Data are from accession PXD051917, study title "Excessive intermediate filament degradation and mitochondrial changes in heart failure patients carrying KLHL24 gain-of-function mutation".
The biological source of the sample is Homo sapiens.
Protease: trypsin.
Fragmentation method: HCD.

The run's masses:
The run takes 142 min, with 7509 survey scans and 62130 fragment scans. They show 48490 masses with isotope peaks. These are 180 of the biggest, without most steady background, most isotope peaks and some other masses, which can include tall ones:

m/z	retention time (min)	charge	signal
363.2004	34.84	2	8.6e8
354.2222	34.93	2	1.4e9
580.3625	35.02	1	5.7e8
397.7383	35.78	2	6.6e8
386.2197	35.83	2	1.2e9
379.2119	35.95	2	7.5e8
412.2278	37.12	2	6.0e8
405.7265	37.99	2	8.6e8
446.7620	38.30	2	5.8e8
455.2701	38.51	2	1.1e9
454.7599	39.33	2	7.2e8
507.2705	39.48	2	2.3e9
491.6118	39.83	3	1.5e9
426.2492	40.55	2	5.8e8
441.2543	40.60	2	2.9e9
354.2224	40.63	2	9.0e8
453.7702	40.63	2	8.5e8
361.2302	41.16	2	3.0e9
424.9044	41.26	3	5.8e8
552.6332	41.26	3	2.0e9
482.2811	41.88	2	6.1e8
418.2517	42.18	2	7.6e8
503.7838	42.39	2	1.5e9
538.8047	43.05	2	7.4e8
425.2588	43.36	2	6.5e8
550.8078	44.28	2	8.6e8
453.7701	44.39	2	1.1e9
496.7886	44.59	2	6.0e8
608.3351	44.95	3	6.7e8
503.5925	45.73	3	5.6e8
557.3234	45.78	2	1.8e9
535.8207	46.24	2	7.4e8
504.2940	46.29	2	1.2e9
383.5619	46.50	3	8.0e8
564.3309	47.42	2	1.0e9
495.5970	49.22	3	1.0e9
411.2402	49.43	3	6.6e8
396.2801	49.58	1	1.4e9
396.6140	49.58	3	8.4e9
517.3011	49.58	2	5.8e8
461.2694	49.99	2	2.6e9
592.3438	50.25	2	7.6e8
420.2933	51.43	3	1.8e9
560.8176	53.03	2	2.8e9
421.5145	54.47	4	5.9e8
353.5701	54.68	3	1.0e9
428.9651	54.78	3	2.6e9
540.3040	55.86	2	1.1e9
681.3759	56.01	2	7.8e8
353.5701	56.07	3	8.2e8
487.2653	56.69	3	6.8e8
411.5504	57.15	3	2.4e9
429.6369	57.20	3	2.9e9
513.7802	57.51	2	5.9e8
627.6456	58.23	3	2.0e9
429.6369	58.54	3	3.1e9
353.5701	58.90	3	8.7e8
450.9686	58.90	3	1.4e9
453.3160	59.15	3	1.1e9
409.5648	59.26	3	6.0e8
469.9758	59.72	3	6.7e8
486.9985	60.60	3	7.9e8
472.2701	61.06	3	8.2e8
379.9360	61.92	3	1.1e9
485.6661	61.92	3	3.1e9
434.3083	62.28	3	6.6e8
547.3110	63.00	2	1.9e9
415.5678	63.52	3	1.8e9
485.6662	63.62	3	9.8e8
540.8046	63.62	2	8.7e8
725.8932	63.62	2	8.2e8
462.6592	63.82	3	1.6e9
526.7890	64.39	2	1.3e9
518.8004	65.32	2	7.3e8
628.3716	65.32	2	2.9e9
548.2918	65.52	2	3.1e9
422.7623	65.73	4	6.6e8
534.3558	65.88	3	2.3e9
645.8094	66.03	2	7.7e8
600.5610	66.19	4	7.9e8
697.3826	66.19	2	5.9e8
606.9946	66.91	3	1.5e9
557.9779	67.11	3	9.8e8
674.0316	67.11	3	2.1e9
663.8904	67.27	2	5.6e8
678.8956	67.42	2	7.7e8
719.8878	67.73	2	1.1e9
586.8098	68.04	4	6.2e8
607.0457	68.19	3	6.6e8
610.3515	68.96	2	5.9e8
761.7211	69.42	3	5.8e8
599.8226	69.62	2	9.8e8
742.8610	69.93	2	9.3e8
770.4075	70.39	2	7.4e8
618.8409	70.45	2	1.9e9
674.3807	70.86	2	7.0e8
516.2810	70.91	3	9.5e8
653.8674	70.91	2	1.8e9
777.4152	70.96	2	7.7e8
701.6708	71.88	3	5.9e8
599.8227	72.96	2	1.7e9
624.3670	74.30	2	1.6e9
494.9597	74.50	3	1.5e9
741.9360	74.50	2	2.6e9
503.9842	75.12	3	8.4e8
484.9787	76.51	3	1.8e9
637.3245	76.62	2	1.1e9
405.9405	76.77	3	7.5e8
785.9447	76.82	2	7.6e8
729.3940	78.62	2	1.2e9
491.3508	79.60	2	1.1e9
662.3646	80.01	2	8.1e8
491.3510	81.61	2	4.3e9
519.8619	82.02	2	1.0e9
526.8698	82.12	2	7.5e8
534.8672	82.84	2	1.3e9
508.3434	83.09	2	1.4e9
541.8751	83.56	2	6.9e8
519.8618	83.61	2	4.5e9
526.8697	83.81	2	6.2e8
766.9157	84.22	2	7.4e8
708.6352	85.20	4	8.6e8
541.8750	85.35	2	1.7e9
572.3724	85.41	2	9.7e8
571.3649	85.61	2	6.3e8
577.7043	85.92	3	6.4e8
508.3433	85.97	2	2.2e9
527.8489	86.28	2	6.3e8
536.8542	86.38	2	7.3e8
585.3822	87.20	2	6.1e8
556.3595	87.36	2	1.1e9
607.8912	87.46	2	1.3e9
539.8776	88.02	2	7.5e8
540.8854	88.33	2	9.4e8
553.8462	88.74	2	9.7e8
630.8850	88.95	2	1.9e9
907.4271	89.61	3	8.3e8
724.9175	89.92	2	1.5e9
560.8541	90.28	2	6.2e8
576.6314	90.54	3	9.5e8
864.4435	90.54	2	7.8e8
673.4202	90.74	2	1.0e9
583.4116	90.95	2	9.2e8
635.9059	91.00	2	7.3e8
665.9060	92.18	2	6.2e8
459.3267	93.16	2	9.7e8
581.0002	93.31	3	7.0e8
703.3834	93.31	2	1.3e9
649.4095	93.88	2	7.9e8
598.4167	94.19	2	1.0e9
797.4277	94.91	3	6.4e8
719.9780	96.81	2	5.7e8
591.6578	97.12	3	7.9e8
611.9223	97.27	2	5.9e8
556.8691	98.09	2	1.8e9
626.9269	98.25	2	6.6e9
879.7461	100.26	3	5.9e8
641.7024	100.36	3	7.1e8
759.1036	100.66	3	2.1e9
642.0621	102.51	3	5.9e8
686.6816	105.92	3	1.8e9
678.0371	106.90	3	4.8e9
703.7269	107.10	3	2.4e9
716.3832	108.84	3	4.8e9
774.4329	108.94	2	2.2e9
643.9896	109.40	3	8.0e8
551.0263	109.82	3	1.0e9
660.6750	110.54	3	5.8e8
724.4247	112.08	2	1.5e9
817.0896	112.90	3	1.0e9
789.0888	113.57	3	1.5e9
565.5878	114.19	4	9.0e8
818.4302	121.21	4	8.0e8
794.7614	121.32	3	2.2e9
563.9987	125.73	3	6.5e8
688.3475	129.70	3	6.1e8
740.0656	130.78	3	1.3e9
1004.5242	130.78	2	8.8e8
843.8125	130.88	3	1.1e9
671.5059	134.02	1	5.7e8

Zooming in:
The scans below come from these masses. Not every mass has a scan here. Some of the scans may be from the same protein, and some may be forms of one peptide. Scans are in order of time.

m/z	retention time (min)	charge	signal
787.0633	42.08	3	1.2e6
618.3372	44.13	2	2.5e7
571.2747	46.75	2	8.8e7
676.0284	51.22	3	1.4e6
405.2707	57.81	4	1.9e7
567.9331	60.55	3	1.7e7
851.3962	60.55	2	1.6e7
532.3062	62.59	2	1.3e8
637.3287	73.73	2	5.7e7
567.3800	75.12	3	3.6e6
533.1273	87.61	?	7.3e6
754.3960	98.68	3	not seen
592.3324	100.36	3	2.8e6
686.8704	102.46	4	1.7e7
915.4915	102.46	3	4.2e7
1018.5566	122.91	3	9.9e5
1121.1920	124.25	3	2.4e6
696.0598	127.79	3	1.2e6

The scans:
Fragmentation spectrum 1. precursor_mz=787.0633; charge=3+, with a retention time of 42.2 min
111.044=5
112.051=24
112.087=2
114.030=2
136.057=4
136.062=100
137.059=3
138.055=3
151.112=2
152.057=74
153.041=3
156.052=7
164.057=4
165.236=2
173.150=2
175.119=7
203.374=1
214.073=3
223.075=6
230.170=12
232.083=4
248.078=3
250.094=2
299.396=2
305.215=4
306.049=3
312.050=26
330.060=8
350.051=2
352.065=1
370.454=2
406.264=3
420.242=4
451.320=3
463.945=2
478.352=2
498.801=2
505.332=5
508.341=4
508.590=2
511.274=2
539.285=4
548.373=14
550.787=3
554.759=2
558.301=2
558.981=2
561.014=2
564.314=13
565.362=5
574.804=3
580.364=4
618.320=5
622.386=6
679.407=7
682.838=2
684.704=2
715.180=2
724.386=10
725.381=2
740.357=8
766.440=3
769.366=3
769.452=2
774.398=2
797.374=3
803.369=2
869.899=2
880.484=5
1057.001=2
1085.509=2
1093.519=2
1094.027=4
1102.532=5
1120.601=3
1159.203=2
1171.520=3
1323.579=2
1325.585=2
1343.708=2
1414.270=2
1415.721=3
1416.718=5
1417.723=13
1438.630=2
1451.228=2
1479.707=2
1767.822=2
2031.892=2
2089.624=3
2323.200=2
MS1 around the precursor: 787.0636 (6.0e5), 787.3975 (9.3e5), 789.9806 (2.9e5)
Ranked matches:
#1 (tmtpro)-DRASGTQGASEDNSGGGGK(tmtpro) | high
From: Retinoic acid-induced protein 1 (RAI1, Q7Z5J4)
Ions assigned: 451.320 (y1) | 508.341 (y2) | 565.362 (y3) | 622.386 (y4) | 679.407 (y5) | 766.440 (y6) | 880.484 (y7) | 420.242 (b1) | 539.285 (b8++) | 574.804 (b9++) | 618.320 (b10++) | 682.838 (b11++) | 1479.707 (b12) | 740.357 (b12++) | 797.374 (b13++) | 112.087 (R-NH3 immonium) | 305.215 (tag ion)

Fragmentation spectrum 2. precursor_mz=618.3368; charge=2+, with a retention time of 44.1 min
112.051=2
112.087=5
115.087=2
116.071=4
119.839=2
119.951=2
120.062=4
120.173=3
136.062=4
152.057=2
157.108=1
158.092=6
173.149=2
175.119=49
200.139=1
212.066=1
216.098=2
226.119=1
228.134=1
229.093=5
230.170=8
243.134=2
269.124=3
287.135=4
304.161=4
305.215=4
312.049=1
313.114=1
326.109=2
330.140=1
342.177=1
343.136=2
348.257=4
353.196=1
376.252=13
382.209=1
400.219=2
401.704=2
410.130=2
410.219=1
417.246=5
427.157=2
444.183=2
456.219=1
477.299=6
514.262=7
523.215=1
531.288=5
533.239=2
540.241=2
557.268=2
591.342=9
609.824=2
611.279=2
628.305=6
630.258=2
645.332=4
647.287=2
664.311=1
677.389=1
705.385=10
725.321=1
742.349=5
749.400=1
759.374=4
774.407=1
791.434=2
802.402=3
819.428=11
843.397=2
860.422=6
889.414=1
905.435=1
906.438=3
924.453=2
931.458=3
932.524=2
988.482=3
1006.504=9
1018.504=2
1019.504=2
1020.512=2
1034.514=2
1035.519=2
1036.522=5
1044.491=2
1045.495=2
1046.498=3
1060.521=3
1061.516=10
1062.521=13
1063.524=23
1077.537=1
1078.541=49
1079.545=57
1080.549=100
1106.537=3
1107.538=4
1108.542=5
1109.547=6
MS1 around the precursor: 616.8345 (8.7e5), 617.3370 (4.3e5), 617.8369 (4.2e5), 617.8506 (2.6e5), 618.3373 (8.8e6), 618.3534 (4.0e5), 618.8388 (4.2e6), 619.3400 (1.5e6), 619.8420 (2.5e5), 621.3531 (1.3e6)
Ranked matches:
#1 (tmtpro)-ATNNNLER | very high
From: Ubiquitin carboxyl-terminal hydrolase 13 (USP13, Q92995)
Ions assigned: 175.119 (y1) | 304.161 (y2) | 417.246 (y3) | 531.288 (y4) | 645.332 (y5) | 759.374 (y6) | 860.422 (y7) | 376.252 (b1) | 477.299 (b2) | 591.342 (b3) | 705.385 (b4) | 819.428 (b5) | 157.108 (y1-H2O) | 158.092 (y1-NH3) | 287.135 (y2-NH3) | 400.219 (y3-NH3) | 514.262 (y4-NH3) | 628.305 (y5-NH3) | 742.349 (y6-NH3) | 843.397 (y7-NH3) | 802.402 (b5-NH3) | 348.257 (a1) | 677.389 (a4) | 791.434 (a5) | 609.824 (prec-NH3++) | 330.140 (TNN internal) | 342.177 (NNL internal) | 343.136 (NNN internal) | 444.183 (TNNN internal) | 456.219 (NNNL internal) | 112.087 (R-NH3 immonium) | 305.215 (tag ion)

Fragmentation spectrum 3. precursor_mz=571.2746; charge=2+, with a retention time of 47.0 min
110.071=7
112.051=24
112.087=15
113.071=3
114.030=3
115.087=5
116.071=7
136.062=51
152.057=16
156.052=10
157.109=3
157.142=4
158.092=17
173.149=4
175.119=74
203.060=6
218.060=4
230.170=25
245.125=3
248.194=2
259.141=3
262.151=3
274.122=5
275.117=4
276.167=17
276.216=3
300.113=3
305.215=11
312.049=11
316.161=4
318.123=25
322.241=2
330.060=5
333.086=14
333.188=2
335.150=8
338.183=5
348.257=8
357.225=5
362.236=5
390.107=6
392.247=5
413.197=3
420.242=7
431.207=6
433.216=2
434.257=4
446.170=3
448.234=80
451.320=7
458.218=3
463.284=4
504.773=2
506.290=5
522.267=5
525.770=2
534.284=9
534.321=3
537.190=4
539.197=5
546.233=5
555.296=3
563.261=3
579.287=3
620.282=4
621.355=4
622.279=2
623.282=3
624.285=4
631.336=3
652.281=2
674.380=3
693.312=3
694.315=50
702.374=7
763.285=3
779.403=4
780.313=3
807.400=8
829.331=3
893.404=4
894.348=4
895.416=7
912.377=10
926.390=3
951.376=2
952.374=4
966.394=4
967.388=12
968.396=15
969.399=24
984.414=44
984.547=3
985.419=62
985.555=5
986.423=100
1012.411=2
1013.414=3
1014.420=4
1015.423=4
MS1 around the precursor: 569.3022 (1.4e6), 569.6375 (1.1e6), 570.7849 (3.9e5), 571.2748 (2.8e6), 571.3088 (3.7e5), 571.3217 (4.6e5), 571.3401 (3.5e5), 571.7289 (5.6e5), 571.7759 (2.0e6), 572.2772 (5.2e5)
Ranked matches:
#1 (tmtpro)-GC(cam)GDLC(cam)R | very high
From: Ribonuclease inhibitor (RNH1, P13489)
Ions assigned: 175.119 (y1) | 335.150 (y2) | 448.234 (y3) | 563.261 (y4) | 620.282 (y5) | 780.313 (y6) | 362.236 (b1) | 522.267 (b2) | 579.287 (b3) | 694.315 (b4) | 807.400 (b5) | 157.109 (y1-H2O) | 158.092 (y1-NH3) | 318.123 (y2-NH3) | 431.207 (y3-NH3) | 546.233 (y4-NH3) | 763.285 (y6-NH3) | 779.403 (a5) | 333.086 (C(cam)GD internal) | 446.170 (C(cam)GDL internal) | 112.087 (R-NH3 immonium) | 305.215 (tag ion)

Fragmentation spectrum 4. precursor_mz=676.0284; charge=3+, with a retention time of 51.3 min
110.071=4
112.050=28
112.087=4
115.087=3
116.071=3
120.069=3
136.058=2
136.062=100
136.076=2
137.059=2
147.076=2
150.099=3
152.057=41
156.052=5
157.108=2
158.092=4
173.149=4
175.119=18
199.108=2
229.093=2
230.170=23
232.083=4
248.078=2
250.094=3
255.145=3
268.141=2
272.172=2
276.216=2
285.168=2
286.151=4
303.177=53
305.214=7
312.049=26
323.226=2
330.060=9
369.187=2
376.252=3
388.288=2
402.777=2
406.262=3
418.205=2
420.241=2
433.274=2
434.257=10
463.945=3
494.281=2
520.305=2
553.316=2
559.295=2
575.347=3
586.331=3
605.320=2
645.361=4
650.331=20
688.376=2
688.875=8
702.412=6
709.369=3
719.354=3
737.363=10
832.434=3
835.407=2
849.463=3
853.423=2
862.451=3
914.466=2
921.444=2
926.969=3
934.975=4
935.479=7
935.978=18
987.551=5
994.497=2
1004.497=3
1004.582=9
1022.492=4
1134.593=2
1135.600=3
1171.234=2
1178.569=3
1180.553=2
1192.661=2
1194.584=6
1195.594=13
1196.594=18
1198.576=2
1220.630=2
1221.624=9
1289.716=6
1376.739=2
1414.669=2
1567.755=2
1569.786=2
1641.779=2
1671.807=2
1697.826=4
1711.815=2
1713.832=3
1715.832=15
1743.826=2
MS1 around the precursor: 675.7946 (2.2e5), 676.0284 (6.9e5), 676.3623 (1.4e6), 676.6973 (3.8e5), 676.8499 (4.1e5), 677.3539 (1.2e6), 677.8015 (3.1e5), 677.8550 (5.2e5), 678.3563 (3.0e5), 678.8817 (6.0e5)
Ranked matches:
#1 (tmtpro)-ETDSPSTPGK(tmtpro)DQR | very high
From: Retinoic acid-induced protein 1 (RAI1, Q7Z5J4)
Ions assigned: 175.119 (y1) | 303.177 (y2) | 418.205 (y3) | 1004.582 (y6) | 553.316 (y7++) | 1192.661 (y8) | 1289.716 (y9) | 645.361 (y9++) | 1376.739 (y10) | 688.875 (y10++) | 434.257 (b1) | 650.331 (b3) | 737.363 (b4) | 921.444 (b6) | 1022.492 (b7) | 862.451 (b11++) | 157.108 (y1-H2O) | 158.092 (y1-NH3) | 285.168 (y2-H2O) | 286.151 (y2-NH3) | 987.551 (y6-NH3) | 494.281 (y6-NH3++) | 719.354 (b4-H2O) | 406.262 (a1) | 709.369 (a4) | 994.497 (a7) | 702.412 (PGK(tmtpro)D internal) | 112.087 (R-NH3 immonium) | 305.214 (tag ion)

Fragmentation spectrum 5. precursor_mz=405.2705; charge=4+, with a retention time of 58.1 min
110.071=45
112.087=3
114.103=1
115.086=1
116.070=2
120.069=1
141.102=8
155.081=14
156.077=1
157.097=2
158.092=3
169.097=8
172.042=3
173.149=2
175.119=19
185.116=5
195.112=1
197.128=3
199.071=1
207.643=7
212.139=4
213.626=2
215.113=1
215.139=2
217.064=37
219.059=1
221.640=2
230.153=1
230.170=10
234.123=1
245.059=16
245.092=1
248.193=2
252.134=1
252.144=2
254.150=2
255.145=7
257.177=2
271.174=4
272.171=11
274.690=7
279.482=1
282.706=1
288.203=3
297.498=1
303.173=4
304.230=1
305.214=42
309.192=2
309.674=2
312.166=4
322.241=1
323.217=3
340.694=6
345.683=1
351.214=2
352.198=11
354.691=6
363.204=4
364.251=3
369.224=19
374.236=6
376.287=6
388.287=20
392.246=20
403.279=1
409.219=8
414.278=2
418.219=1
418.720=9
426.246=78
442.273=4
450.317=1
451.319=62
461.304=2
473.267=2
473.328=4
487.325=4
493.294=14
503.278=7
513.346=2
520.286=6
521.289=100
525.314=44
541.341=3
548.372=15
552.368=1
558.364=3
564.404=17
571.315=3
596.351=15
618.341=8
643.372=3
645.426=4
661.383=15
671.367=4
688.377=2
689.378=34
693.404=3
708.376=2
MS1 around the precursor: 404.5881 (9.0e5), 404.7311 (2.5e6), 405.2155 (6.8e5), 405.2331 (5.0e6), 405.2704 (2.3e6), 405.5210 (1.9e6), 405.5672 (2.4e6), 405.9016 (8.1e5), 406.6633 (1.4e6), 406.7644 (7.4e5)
Ranked matches: no reliable match

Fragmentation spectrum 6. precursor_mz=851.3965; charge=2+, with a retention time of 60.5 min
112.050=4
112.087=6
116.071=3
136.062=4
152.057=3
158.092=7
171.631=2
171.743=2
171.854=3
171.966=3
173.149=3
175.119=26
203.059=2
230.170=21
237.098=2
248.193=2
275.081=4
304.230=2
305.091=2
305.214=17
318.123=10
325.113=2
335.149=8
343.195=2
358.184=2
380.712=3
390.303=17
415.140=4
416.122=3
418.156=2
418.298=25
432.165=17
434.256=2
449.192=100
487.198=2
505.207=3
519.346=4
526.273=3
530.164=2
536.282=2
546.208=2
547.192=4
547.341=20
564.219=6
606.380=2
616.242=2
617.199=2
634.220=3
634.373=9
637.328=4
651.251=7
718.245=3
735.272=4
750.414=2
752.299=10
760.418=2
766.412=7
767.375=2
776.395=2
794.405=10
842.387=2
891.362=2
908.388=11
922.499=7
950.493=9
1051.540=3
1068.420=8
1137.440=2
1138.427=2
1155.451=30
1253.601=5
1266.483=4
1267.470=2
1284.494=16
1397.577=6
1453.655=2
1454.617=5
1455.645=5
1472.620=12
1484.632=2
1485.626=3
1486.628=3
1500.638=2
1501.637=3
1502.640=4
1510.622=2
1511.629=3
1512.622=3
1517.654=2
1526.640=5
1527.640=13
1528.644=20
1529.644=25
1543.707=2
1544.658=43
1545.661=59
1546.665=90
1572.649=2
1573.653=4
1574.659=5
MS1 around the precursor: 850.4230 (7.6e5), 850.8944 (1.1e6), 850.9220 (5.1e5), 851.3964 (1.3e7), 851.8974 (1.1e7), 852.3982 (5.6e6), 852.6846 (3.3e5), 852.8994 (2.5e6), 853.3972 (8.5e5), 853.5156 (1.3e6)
Ranked matches:
#1 (tmtpro)-LESC(cam)GVTSDNC(cam)R | very high
From: Ribonuclease inhibitor (RNH1, P13489)
Ions assigned: 175.119 (y1) | 335.149 (y2) | 449.192 (y3) | 564.219 (y4) | 651.251 (y5) | 752.299 (y6) | 908.388 (y8) | 1068.420 (y9) | 1155.451 (y10) | 1284.494 (y11) | 418.298 (b1) | 547.341 (b2) | 634.373 (b3) | 794.405 (b4) | 950.493 (b6) | 1051.540 (b7) | 1253.601 (b9) | 158.092 (y1-NH3) | 318.123 (y2-NH3) | 432.165 (y3-NH3) | 546.208 (y4-H2O) | 547.192 (y4-NH3) | 634.220 (y5-NH3) | 735.272 (y6-NH3) | 891.362 (y8-NH3) | 1137.440 (y10-H2O) | 1138.427 (y10-NH3) | 1266.483 (y11-H2O) | 1267.470 (y11-NH3) | 776.395 (b4-H2O) | 390.303 (a1) | 519.346 (a2) | 606.380 (a3) | 766.412 (a4) | 922.499 (a6) | 842.387 (prec-H2O++) | 275.081 (NC(cam) internal) | 305.091 (SC(cam)G internal) | 418.156 (TSDN internal) | 112.087 (R-NH3 immonium) | 305.214 (tag ion)

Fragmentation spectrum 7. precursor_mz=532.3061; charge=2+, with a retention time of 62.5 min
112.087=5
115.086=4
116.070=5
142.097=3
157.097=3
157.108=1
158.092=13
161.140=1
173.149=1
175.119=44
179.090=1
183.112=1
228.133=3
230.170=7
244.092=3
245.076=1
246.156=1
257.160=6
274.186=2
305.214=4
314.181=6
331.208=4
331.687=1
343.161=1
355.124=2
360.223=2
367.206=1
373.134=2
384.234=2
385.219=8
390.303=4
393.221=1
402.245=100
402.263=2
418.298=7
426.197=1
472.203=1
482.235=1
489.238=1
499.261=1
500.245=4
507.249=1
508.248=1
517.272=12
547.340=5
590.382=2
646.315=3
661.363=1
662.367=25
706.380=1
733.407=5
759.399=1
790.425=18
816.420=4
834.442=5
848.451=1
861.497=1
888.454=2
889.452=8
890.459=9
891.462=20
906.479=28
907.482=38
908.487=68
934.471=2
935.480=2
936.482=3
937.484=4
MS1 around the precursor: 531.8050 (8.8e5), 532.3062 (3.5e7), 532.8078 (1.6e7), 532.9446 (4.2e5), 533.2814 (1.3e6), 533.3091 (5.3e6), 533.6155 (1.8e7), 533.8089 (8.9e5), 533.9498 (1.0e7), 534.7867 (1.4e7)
Ranked matches:
#1 (tmtpro)-LEDAGVR | very high
From: Ribonuclease inhibitor (RNH1, P13489)
Ions assigned: 175.119 (y1) | 274.186 (y2) | 331.208 (y3) | 402.245 (y4) | 517.272 (y5) | 646.315 (y6) | 418.298 (b1) | 547.340 (b2) | 662.367 (b3) | 733.407 (b4) | 790.425 (b5) | 157.108 (y1-H2O) | 158.092 (y1-NH3) | 257.160 (y2-NH3) | 314.181 (y3-NH3) | 384.234 (y4-H2O) | 385.219 (y4-NH3) | 499.261 (y5-H2O) | 500.245 (y5-NH3) | 390.303 (a1) | 157.097 (GV internal) | 228.133 (AGV internal) | 244.092 (DAG internal) | 245.076 (ED internal) | 343.161 (DAGV internal) | 373.134 (EDAG internal) | 112.087 (R-NH3 immonium) | 305.214 (tag ion)

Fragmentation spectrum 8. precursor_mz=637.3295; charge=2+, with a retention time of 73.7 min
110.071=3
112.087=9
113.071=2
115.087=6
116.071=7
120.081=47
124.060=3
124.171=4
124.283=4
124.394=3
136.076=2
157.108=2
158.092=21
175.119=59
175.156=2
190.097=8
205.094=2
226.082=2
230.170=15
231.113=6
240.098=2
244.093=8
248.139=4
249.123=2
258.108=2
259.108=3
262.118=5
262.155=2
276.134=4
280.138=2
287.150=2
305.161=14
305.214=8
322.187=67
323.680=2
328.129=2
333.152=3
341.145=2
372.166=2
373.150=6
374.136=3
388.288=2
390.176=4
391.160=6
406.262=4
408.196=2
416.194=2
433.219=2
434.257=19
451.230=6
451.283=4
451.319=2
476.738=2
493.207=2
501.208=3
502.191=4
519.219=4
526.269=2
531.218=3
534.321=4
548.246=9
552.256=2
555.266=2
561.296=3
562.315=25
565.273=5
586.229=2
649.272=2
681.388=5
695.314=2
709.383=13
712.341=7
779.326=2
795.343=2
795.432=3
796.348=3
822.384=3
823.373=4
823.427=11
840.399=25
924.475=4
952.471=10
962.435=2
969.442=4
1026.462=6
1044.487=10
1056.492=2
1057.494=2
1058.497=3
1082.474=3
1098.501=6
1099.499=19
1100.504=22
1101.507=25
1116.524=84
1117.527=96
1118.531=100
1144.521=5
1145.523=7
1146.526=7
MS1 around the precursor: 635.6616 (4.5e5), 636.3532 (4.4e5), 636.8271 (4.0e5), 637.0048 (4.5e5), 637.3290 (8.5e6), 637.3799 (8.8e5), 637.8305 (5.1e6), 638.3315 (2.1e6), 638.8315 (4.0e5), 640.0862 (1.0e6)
Ranked matches:
#1 (tmtpro)-EQFNEFR | very high
From: Reticulocalbin-1 (RCN1, Q15293)
Ions assigned: 175.119 (y1) | 322.187 (y2) | 451.230 (y3) | 565.273 (y4) | 712.341 (y5) | 840.399 (y6) | 434.257 (b1) | 562.315 (b2) | 709.383 (b3) | 823.427 (b4) | 952.471 (b5) | 157.108 (y1-H2O) | 158.092 (y1-NH3) | 305.161 (y2-NH3) | 433.219 (y3-H2O) | 548.246 (y4-NH3) | 695.314 (y5-NH3) | 822.384 (y6-H2O) | 823.373 (y6-NH3) | 406.262 (a1) | 534.321 (a2) | 681.388 (a3) | 795.432 (a4) | 924.475 (a5) | 373.150 (FNE-H2O internal) | 390.176 (QFN internal) | 391.160 (FNE internal) | 519.219 (QFNE internal) | 112.087 (R-NH3 immonium) | 120.081 (F immonium) | 305.214 (tag ion)

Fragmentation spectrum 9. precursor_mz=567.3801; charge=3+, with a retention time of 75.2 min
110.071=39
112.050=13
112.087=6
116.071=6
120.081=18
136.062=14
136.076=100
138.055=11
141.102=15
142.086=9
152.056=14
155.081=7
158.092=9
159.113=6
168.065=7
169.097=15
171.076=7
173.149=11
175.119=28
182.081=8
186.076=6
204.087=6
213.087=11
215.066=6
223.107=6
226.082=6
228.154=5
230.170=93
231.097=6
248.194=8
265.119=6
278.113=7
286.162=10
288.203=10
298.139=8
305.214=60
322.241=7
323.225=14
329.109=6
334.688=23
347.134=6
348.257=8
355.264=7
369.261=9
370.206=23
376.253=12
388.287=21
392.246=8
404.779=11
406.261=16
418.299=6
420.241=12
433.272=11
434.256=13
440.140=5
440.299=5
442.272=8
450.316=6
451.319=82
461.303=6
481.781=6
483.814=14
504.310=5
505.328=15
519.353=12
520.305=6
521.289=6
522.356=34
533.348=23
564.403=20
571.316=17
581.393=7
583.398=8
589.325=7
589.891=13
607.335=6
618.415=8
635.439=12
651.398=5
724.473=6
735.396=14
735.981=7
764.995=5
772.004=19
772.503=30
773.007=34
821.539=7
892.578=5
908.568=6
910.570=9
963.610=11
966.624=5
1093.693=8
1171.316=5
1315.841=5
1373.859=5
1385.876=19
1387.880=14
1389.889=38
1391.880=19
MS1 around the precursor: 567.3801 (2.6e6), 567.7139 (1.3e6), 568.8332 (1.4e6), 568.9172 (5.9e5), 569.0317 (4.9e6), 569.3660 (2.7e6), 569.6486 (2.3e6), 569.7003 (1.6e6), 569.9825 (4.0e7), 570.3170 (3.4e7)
Ranked matches:
#1 (tmtpro)-K(tmtpro)AASVIAK(tmtpro) | very high
From: DNA polymerase beta (POLB, P06746)
Ions assigned: 451.319 (y1) | 522.356 (y2) | 635.439 (y3) | 821.539 (y5) | 892.578 (y6) | 963.610 (y7) | 369.261 (b1++) | 404.779 (b2++) | 440.299 (b3++) | 966.624 (b4) | 483.814 (b4++) | 533.348 (b5++) | 589.891 (b6++) | 505.328 (y2-NH3) | 618.415 (y3-NH3) | 305.214 (tag ion)

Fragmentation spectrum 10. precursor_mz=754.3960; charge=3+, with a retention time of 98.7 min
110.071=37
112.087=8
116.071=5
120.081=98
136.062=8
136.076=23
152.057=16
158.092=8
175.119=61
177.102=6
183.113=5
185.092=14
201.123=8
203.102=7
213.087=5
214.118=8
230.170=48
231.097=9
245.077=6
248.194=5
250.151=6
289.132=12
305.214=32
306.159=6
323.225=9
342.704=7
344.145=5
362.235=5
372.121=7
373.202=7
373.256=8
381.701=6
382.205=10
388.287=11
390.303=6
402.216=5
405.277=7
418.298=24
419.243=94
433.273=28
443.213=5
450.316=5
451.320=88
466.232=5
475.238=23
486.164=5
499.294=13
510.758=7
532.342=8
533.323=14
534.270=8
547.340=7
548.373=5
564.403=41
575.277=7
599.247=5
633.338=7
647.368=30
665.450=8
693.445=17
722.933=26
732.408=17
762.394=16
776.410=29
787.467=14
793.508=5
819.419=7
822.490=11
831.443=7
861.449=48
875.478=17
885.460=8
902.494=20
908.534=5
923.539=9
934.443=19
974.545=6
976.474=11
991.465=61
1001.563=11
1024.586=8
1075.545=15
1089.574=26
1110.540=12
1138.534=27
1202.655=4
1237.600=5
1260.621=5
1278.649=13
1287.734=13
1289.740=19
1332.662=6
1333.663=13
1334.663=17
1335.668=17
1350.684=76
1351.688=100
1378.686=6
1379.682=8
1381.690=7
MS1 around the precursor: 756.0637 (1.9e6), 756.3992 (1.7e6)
Ranked matches:
#1 (tmtpro)-IDNDGDGFVTTEELK(tmtpro) | very high
From: Reticulocalbin-1 (RCN1, Q15293)
Ions assigned: 451.320 (y1) | 564.403 (y2) | 693.445 (y3) | 822.490 (y4) | 923.539 (y5) | 1024.586 (y6) | 418.298 (b1) | 533.323 (b2) | 647.368 (b3) | 762.394 (b4) | 819.419 (b5) | 934.443 (b6) | 991.465 (b7) | 1138.534 (b8) | 1237.600 (b9) | 390.303 (a1) | 1110.540 (a8) | 120.081 (F immonium) | 305.214 (tag ion)
Likely also present: (tmtpro)-GHYTEGAELVDSVLDVVR/3 at m/z 755.07, with 175.119 (y1) | 373.256 (y3) | 499.294 (b2) | 787.467 (y7) | 902.494 (y8) | 1001.563 (y9)

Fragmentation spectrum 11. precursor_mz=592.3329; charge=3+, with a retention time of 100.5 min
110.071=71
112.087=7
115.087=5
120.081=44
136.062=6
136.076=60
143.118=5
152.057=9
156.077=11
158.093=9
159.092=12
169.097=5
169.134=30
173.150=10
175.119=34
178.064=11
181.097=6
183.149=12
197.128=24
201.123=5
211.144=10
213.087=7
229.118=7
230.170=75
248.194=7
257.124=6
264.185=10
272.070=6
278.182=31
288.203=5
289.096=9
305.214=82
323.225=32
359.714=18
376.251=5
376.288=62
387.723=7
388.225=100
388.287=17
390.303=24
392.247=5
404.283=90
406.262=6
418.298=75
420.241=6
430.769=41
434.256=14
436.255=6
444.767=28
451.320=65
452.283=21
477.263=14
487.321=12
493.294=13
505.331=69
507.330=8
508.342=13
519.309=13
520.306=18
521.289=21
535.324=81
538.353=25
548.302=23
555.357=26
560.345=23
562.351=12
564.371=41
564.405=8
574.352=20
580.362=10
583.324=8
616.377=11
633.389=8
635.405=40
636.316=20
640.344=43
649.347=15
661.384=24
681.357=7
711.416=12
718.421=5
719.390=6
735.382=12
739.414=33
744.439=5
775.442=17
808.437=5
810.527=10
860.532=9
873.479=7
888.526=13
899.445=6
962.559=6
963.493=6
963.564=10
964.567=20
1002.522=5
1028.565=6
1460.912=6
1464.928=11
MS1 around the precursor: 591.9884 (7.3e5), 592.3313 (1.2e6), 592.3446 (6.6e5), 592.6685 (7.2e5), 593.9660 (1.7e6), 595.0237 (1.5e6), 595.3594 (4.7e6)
Ranked matches:
#1 (tmtpro)-FMGVC(cam)QLPSK(tmtpro) | high
From: DNA polymerase beta (POLB, P06746)
Ions assigned: 451.320 (y1) | 538.353 (y2) | 635.405 (y3) | 452.283 (b1) | 583.324 (b2) | 640.344 (b3) | 739.414 (b4) | 899.445 (b5) | 711.416 (a4) | 120.081 (F immonium) | 305.214 (tag ion)

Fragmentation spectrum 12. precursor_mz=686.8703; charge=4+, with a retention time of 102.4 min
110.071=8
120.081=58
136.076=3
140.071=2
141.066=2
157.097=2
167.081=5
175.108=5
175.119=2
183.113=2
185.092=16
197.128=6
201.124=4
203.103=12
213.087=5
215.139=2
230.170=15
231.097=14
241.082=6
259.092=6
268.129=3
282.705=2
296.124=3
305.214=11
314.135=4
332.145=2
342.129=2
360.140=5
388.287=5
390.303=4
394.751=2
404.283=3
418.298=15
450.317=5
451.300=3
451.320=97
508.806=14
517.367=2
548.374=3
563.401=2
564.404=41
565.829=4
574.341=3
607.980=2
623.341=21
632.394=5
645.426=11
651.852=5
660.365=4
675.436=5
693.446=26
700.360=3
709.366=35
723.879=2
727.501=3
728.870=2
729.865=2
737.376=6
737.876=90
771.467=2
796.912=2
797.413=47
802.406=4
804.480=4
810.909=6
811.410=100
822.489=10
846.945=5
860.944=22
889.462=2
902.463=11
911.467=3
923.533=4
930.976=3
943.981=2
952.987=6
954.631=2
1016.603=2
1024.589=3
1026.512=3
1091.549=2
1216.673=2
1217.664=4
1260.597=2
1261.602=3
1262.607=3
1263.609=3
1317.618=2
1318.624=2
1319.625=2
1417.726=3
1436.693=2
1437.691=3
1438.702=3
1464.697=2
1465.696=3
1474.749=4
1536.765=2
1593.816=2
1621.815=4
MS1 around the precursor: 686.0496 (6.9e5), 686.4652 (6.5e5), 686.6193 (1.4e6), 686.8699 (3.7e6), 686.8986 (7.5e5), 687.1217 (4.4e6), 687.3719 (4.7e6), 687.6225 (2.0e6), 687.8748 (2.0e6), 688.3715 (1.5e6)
Relative to scan 10, this peptide measures about 483.29 Da heavier. Recurring here: scan 10's b1, y1, y2, y3, y4, y5 and y6. Moved by the same mass: scan 10's b2 to 1016.603 (b6 here), b6 to 1417.726 (b10 here), b7 to 1474.749 (b11 here), b8 to 1621.815 (b12 here).
Ranked matches:
#1 (tmtpro)-IVDRIDNDGDGFVTTEELK(tmtpro) | very high
From: Reticulocalbin-1 (RCN1, Q15293)
Ions assigned: 451.320 (y1) | 564.404 (y2) | 282.705 (y2++) | 693.446 (y3) | 822.489 (y4) | 923.533 (y5) | 1024.589 (y6) | 418.298 (b1) | 517.367 (b2) | 632.394 (b3) | 394.751 (b4++) | 1016.603 (b6) | 508.806 (b6++) | 565.829 (b7++) | 623.341 (b8++) | 651.852 (b9++) | 1417.726 (b10) | 709.366 (b10++) | 1474.749 (b11) | 737.876 (b11++) | 1621.815 (b12) | 811.410 (b12++) | 860.944 (b13++) | 911.467 (b14++) | 1026.512 (b16++) | 675.436 (y3-H2O) | 804.480 (y4-H2O) | 771.467 (b4-NH3) | 700.360 (b10-H2O++) | 728.870 (b11-H2O++) | 802.406 (b12-H2O++) | 902.463 (b14-H2O++) | 952.987 (b15-H2O++) | 390.303 (a1) | 1593.816 (a12) | 175.108 (TT-CO internal) | 183.113 (VT-H2O internal) | 185.092 (TT-H2O internal) | 201.124 (VT internal) | 203.103 (TT internal) | 213.087 (TE-H2O internal) | 231.097 (TE internal) | 241.082 (EE-H2O internal) | 259.092 (EE internal) | 314.135 (TTE-H2O internal) | 332.145 (TTE internal) | 342.129 (TEE-H2O internal) | 360.140 (TEE internal) | 120.081 (F immonium) | 305.214 (tag ion)

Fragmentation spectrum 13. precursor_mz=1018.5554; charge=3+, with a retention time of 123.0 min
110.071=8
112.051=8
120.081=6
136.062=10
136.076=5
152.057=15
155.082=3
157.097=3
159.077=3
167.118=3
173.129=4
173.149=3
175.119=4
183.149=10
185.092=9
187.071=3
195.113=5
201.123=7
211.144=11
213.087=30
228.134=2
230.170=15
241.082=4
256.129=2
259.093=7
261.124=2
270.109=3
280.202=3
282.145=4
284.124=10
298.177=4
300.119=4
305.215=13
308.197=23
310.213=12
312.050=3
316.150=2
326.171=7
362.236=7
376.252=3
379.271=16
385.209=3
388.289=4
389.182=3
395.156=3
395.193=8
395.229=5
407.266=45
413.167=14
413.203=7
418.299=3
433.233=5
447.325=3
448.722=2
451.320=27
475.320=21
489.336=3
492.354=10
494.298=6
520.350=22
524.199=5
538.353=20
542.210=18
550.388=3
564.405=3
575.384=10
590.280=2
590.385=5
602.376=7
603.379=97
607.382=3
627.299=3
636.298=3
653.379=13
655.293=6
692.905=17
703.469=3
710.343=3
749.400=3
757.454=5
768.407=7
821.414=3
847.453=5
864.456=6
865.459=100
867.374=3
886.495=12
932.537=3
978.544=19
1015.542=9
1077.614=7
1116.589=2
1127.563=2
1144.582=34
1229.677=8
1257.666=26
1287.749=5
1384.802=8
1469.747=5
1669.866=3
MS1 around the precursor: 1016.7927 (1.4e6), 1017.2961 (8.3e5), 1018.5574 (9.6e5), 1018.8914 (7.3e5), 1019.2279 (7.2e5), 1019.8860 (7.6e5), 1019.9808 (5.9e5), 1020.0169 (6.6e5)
Ranked matches:
#1 (tmtpro)-GLQPGEEELPDISPPIVIPDDSK(tmtpro) | very high
From: Ubiquitin carboxyl-terminal hydrolase 13 (USP13, Q92995)
Ions assigned: 451.320 (y1) | 538.353 (y2) | 653.379 (y3) | 768.407 (y4) | 865.459 (y5) | 433.233 (y5++) | 978.544 (y6) | 1077.614 (y7) | 1287.749 (y9) | 1384.802 (y10) | 692.905 (y10++) | 362.236 (b1) | 475.320 (b2) | 603.379 (b3) | 757.454 (b5) | 886.495 (b6) | 1015.542 (b7) | 1144.582 (b8) | 1257.666 (b9) | 1469.747 (b11) | 1669.866 (b13) | 847.453 (y5-H2O) | 1127.563 (b8-NH3) | 447.325 (a2) | 575.384 (a3) | 1116.589 (a8) | 1229.677 (a9) | 155.082 (PG internal) | 157.097 (SP-CO internal) | 159.077 (GE-CO internal) | 167.118 (PP-CO internal) | 173.129 (IS-CO internal) | 183.149 (LP-CO internal) | 185.092 (SP internal) | 187.071 (GE internal) | 195.113 (PP internal) | 201.123 (IS internal) | 211.144 (LP internal) | 213.087 (PD internal) | 241.082 (EE-H2O internal) | 259.093 (EE internal) | 282.145 (SPP internal) | 284.124 (PGE internal) | 298.177 (ISP internal) | 308.197 (PPI internal) | 310.213 (PIV internal) | 316.150 (DIS internal) | 326.171 (LPD internal) | 395.229 (ISPP internal) | 407.266 (PPIV internal) | 413.167 (PGEE internal) | 413.203 (PDIS internal) | 520.350 (PPIVI internal) | 542.210 (PGEEE internal) | 655.293 (PGEEEL internal) | 305.215 (tag ion)

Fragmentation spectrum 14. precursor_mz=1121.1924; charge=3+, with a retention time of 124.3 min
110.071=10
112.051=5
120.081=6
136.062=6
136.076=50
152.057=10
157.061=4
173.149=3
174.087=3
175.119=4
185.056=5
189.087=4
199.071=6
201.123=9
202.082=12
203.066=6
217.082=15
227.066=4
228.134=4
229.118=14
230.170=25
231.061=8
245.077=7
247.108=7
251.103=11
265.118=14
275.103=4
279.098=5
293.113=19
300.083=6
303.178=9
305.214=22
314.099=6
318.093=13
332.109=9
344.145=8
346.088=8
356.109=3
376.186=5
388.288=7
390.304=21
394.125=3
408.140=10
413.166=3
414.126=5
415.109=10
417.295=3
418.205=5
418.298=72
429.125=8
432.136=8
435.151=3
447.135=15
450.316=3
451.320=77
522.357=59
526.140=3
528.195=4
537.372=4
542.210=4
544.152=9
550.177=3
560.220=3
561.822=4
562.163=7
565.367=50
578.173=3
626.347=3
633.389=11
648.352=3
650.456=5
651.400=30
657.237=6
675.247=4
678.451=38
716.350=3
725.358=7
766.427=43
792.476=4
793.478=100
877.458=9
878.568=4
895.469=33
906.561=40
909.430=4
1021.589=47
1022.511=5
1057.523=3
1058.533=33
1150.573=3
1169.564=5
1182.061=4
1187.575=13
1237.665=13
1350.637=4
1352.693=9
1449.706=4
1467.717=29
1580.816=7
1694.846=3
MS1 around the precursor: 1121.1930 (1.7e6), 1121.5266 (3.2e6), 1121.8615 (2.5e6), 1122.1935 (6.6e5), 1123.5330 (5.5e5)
Ranked matches:
#1 (tmtpro)-IFLDLDTDDDLNSDDYEYEDEAK(tmtpro) | very high
From: Ubiquitin carboxyl-terminal hydrolase 13 (USP13, Q92995)
Ions assigned: 451.320 (y1) | 522.357 (y2) | 651.400 (y3) | 766.427 (y4) | 895.469 (y5) | 1058.533 (y6) | 1187.575 (y7) | 1350.637 (y8) | 418.298 (b1) | 565.367 (b2) | 678.451 (b3) | 793.478 (b4) | 906.561 (b5) | 1021.589 (b6) | 1237.665 (b8) | 1352.693 (b9) | 1467.717 (b10) | 1694.846 (b12) | 633.389 (y3-H2O) | 877.458 (y5-H2O) | 1169.564 (y7-H2O) | 1449.706 (b10-H2O) | 390.304 (a1) | 537.372 (a2) | 650.456 (a3) | 878.568 (a5) | 174.087 (NS-CO internal) | 185.056 (SD-H2O internal) | 189.087 (DT-CO internal) | 199.071 (DT-H2O internal) | 201.123 (LD-CO internal) | 202.082 (NS internal) | 203.066 (SD internal) | 217.082 (DT internal) | 227.066 (ED-H2O internal) | 228.134 (LN internal) | 229.118 (LD internal) | 231.061 (DD internal) | 245.077 (ED internal) | 251.103 (DY-CO internal) | 265.118 (YE-CO internal) | 275.103 (YE-H2O internal) | 279.098 (DY internal) | 293.113 (YE internal) | 300.083 (SDD-H2O internal) | 314.099 (DTD-H2O internal) | 318.093 (SDD internal) | 332.109 (DTD internal) | 344.145 (DLD internal) | 346.088 (DDD internal) | 376.186 (FLD internal) | 394.125 (DDY internal) | 408.140 (DYE internal) | 432.136 (NSDD internal) | 447.135 (DTDD internal) | 120.081 (F immonium) | 136.076 (Y immonium) | 305.214 (tag ion)

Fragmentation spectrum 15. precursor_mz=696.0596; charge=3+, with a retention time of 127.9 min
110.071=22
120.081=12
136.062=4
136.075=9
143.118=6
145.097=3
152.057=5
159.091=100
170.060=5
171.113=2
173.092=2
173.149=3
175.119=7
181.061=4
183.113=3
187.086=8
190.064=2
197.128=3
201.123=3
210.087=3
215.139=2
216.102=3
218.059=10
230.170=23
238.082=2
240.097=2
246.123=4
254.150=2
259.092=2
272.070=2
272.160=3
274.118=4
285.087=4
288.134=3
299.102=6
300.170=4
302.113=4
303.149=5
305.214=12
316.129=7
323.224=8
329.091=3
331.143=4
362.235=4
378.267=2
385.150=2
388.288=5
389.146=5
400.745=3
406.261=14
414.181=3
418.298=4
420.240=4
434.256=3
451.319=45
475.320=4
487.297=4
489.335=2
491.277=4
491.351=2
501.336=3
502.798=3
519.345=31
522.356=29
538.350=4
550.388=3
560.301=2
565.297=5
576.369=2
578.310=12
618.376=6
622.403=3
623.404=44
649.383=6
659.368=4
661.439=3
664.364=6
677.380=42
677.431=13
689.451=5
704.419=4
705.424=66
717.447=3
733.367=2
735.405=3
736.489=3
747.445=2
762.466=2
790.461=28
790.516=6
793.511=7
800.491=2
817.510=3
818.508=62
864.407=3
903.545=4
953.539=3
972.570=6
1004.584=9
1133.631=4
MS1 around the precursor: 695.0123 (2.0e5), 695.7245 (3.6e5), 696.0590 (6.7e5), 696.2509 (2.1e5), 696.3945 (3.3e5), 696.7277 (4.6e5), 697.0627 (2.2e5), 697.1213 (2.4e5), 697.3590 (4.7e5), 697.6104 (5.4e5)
Ranked matches:
#1 (tmtpro)-TLWIWEC(cam)GITAK(tmtpro) | very high
From: Ribonuclease inhibitor (RNH1, P13489)
Ions assigned: 451.319 (y1) | 522.356 (y2) | 623.404 (y3) | 736.489 (y4) | 793.511 (y5) | 953.539 (y6) | 406.261 (b1) | 519.345 (b2) | 705.424 (b3) | 818.508 (b4) | 1004.584 (b5) | 1133.631 (b6) | 501.336 (b2-H2O) | 800.491 (b4-H2O) | 378.267 (a1) | 491.351 (a2) | 677.431 (a3) | 790.516 (a4) | 143.118 (GI-CO internal) | 145.097 (TA-CO internal) | 171.113 (GI internal) | 173.092 (TA internal) | 190.064 (C(cam)G-CO internal) | 197.128 (IT-H2O internal) | 215.139 (IT internal) | 218.059 (C(cam)G internal) | 254.150 (GIT-H2O internal) | 272.160 (GIT internal) | 288.134 (WE-CO internal) | 300.170 (LW internal) | 316.129 (WE internal) | 331.143 (C(cam)GI internal) | 159.091 (W immonium) | 305.214 (tag ion)

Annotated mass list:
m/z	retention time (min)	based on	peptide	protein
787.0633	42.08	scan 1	(tmtpro)-DRASGTQGASEDNSGGGGK(tmtpro)	RAI1
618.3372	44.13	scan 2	(tmtpro)-ATNNNLER	USP13
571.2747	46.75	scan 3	(tmtpro)-GC(cam)GDLC(cam)R	RNH1
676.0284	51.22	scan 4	(tmtpro)-ETDSPSTPGK(tmtpro)DQR	RAI1
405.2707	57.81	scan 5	not assigned	-
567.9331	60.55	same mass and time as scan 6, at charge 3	(tmtpro)-LESC(cam)GVTSDNC(cam)R	RNH1
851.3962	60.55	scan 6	(tmtpro)-LESC(cam)GVTSDNC(cam)R	RNH1
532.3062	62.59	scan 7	(tmtpro)-LEDAGVR	RNH1
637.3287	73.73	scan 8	(tmtpro)-EQFNEFR	RCN1
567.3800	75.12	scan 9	(tmtpro)-K(tmtpro)AASVIAK(tmtpro)	POLB
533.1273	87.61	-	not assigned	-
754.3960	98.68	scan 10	(tmtpro)-IDNDGDGFVTTEELK(tmtpro)	RCN1
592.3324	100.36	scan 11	(tmtpro)-FMGVC(cam)QLPSK(tmtpro)	POLB
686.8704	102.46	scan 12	(tmtpro)-IVDRIDNDGDGFVTTEELK(tmtpro)	RCN1
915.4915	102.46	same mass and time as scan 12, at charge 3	(tmtpro)-IVDRIDNDGDGFVTTEELK(tmtpro)	RCN1
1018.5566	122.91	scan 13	(tmtpro)-GLQPGEEELPDISPPIVIPDDSK(tmtpro)	USP13
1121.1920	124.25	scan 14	(tmtpro)-IFLDLDTDDDLNSDDYEYEDEAK(tmtpro)	USP13
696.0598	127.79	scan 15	(tmtpro)-TLWIWEC(cam)GITAK(tmtpro)	RNH1

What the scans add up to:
- Scans 1 and 4: 2 peptides of Retinoic acid-induced protein 1 (RAI1, Q7Z5J4). These scans cover residues 1130-1142 and 1479-1497 of its 1906 residues.
- Scans 2, 13 and 14: 3 peptides of Ubiquitin carboxyl-terminal hydrolase 13 (USP13, Q92995). These scans cover residues 116-138, 618-640 and 752-759 of its 863 residues.
- Scans 3, 6, 7 and 15: 4 peptides of Ribonuclease inhibitor (RNH1, P13489). These scans cover residues 206-217, 260-278 and 353-359 of its 461 residues.
- Scans 8, 10 and 12: 3 peptides of Reticulocalbin-1 (RCN1, Q15293). These scans cover residues 87-105 and 250-256 of its 331 residues.
- Scans 9 and 11: 2 peptides of DNA polymerase beta (POLB, P06746). These scans cover residues 41-48 and 235-244 of its 335 residues.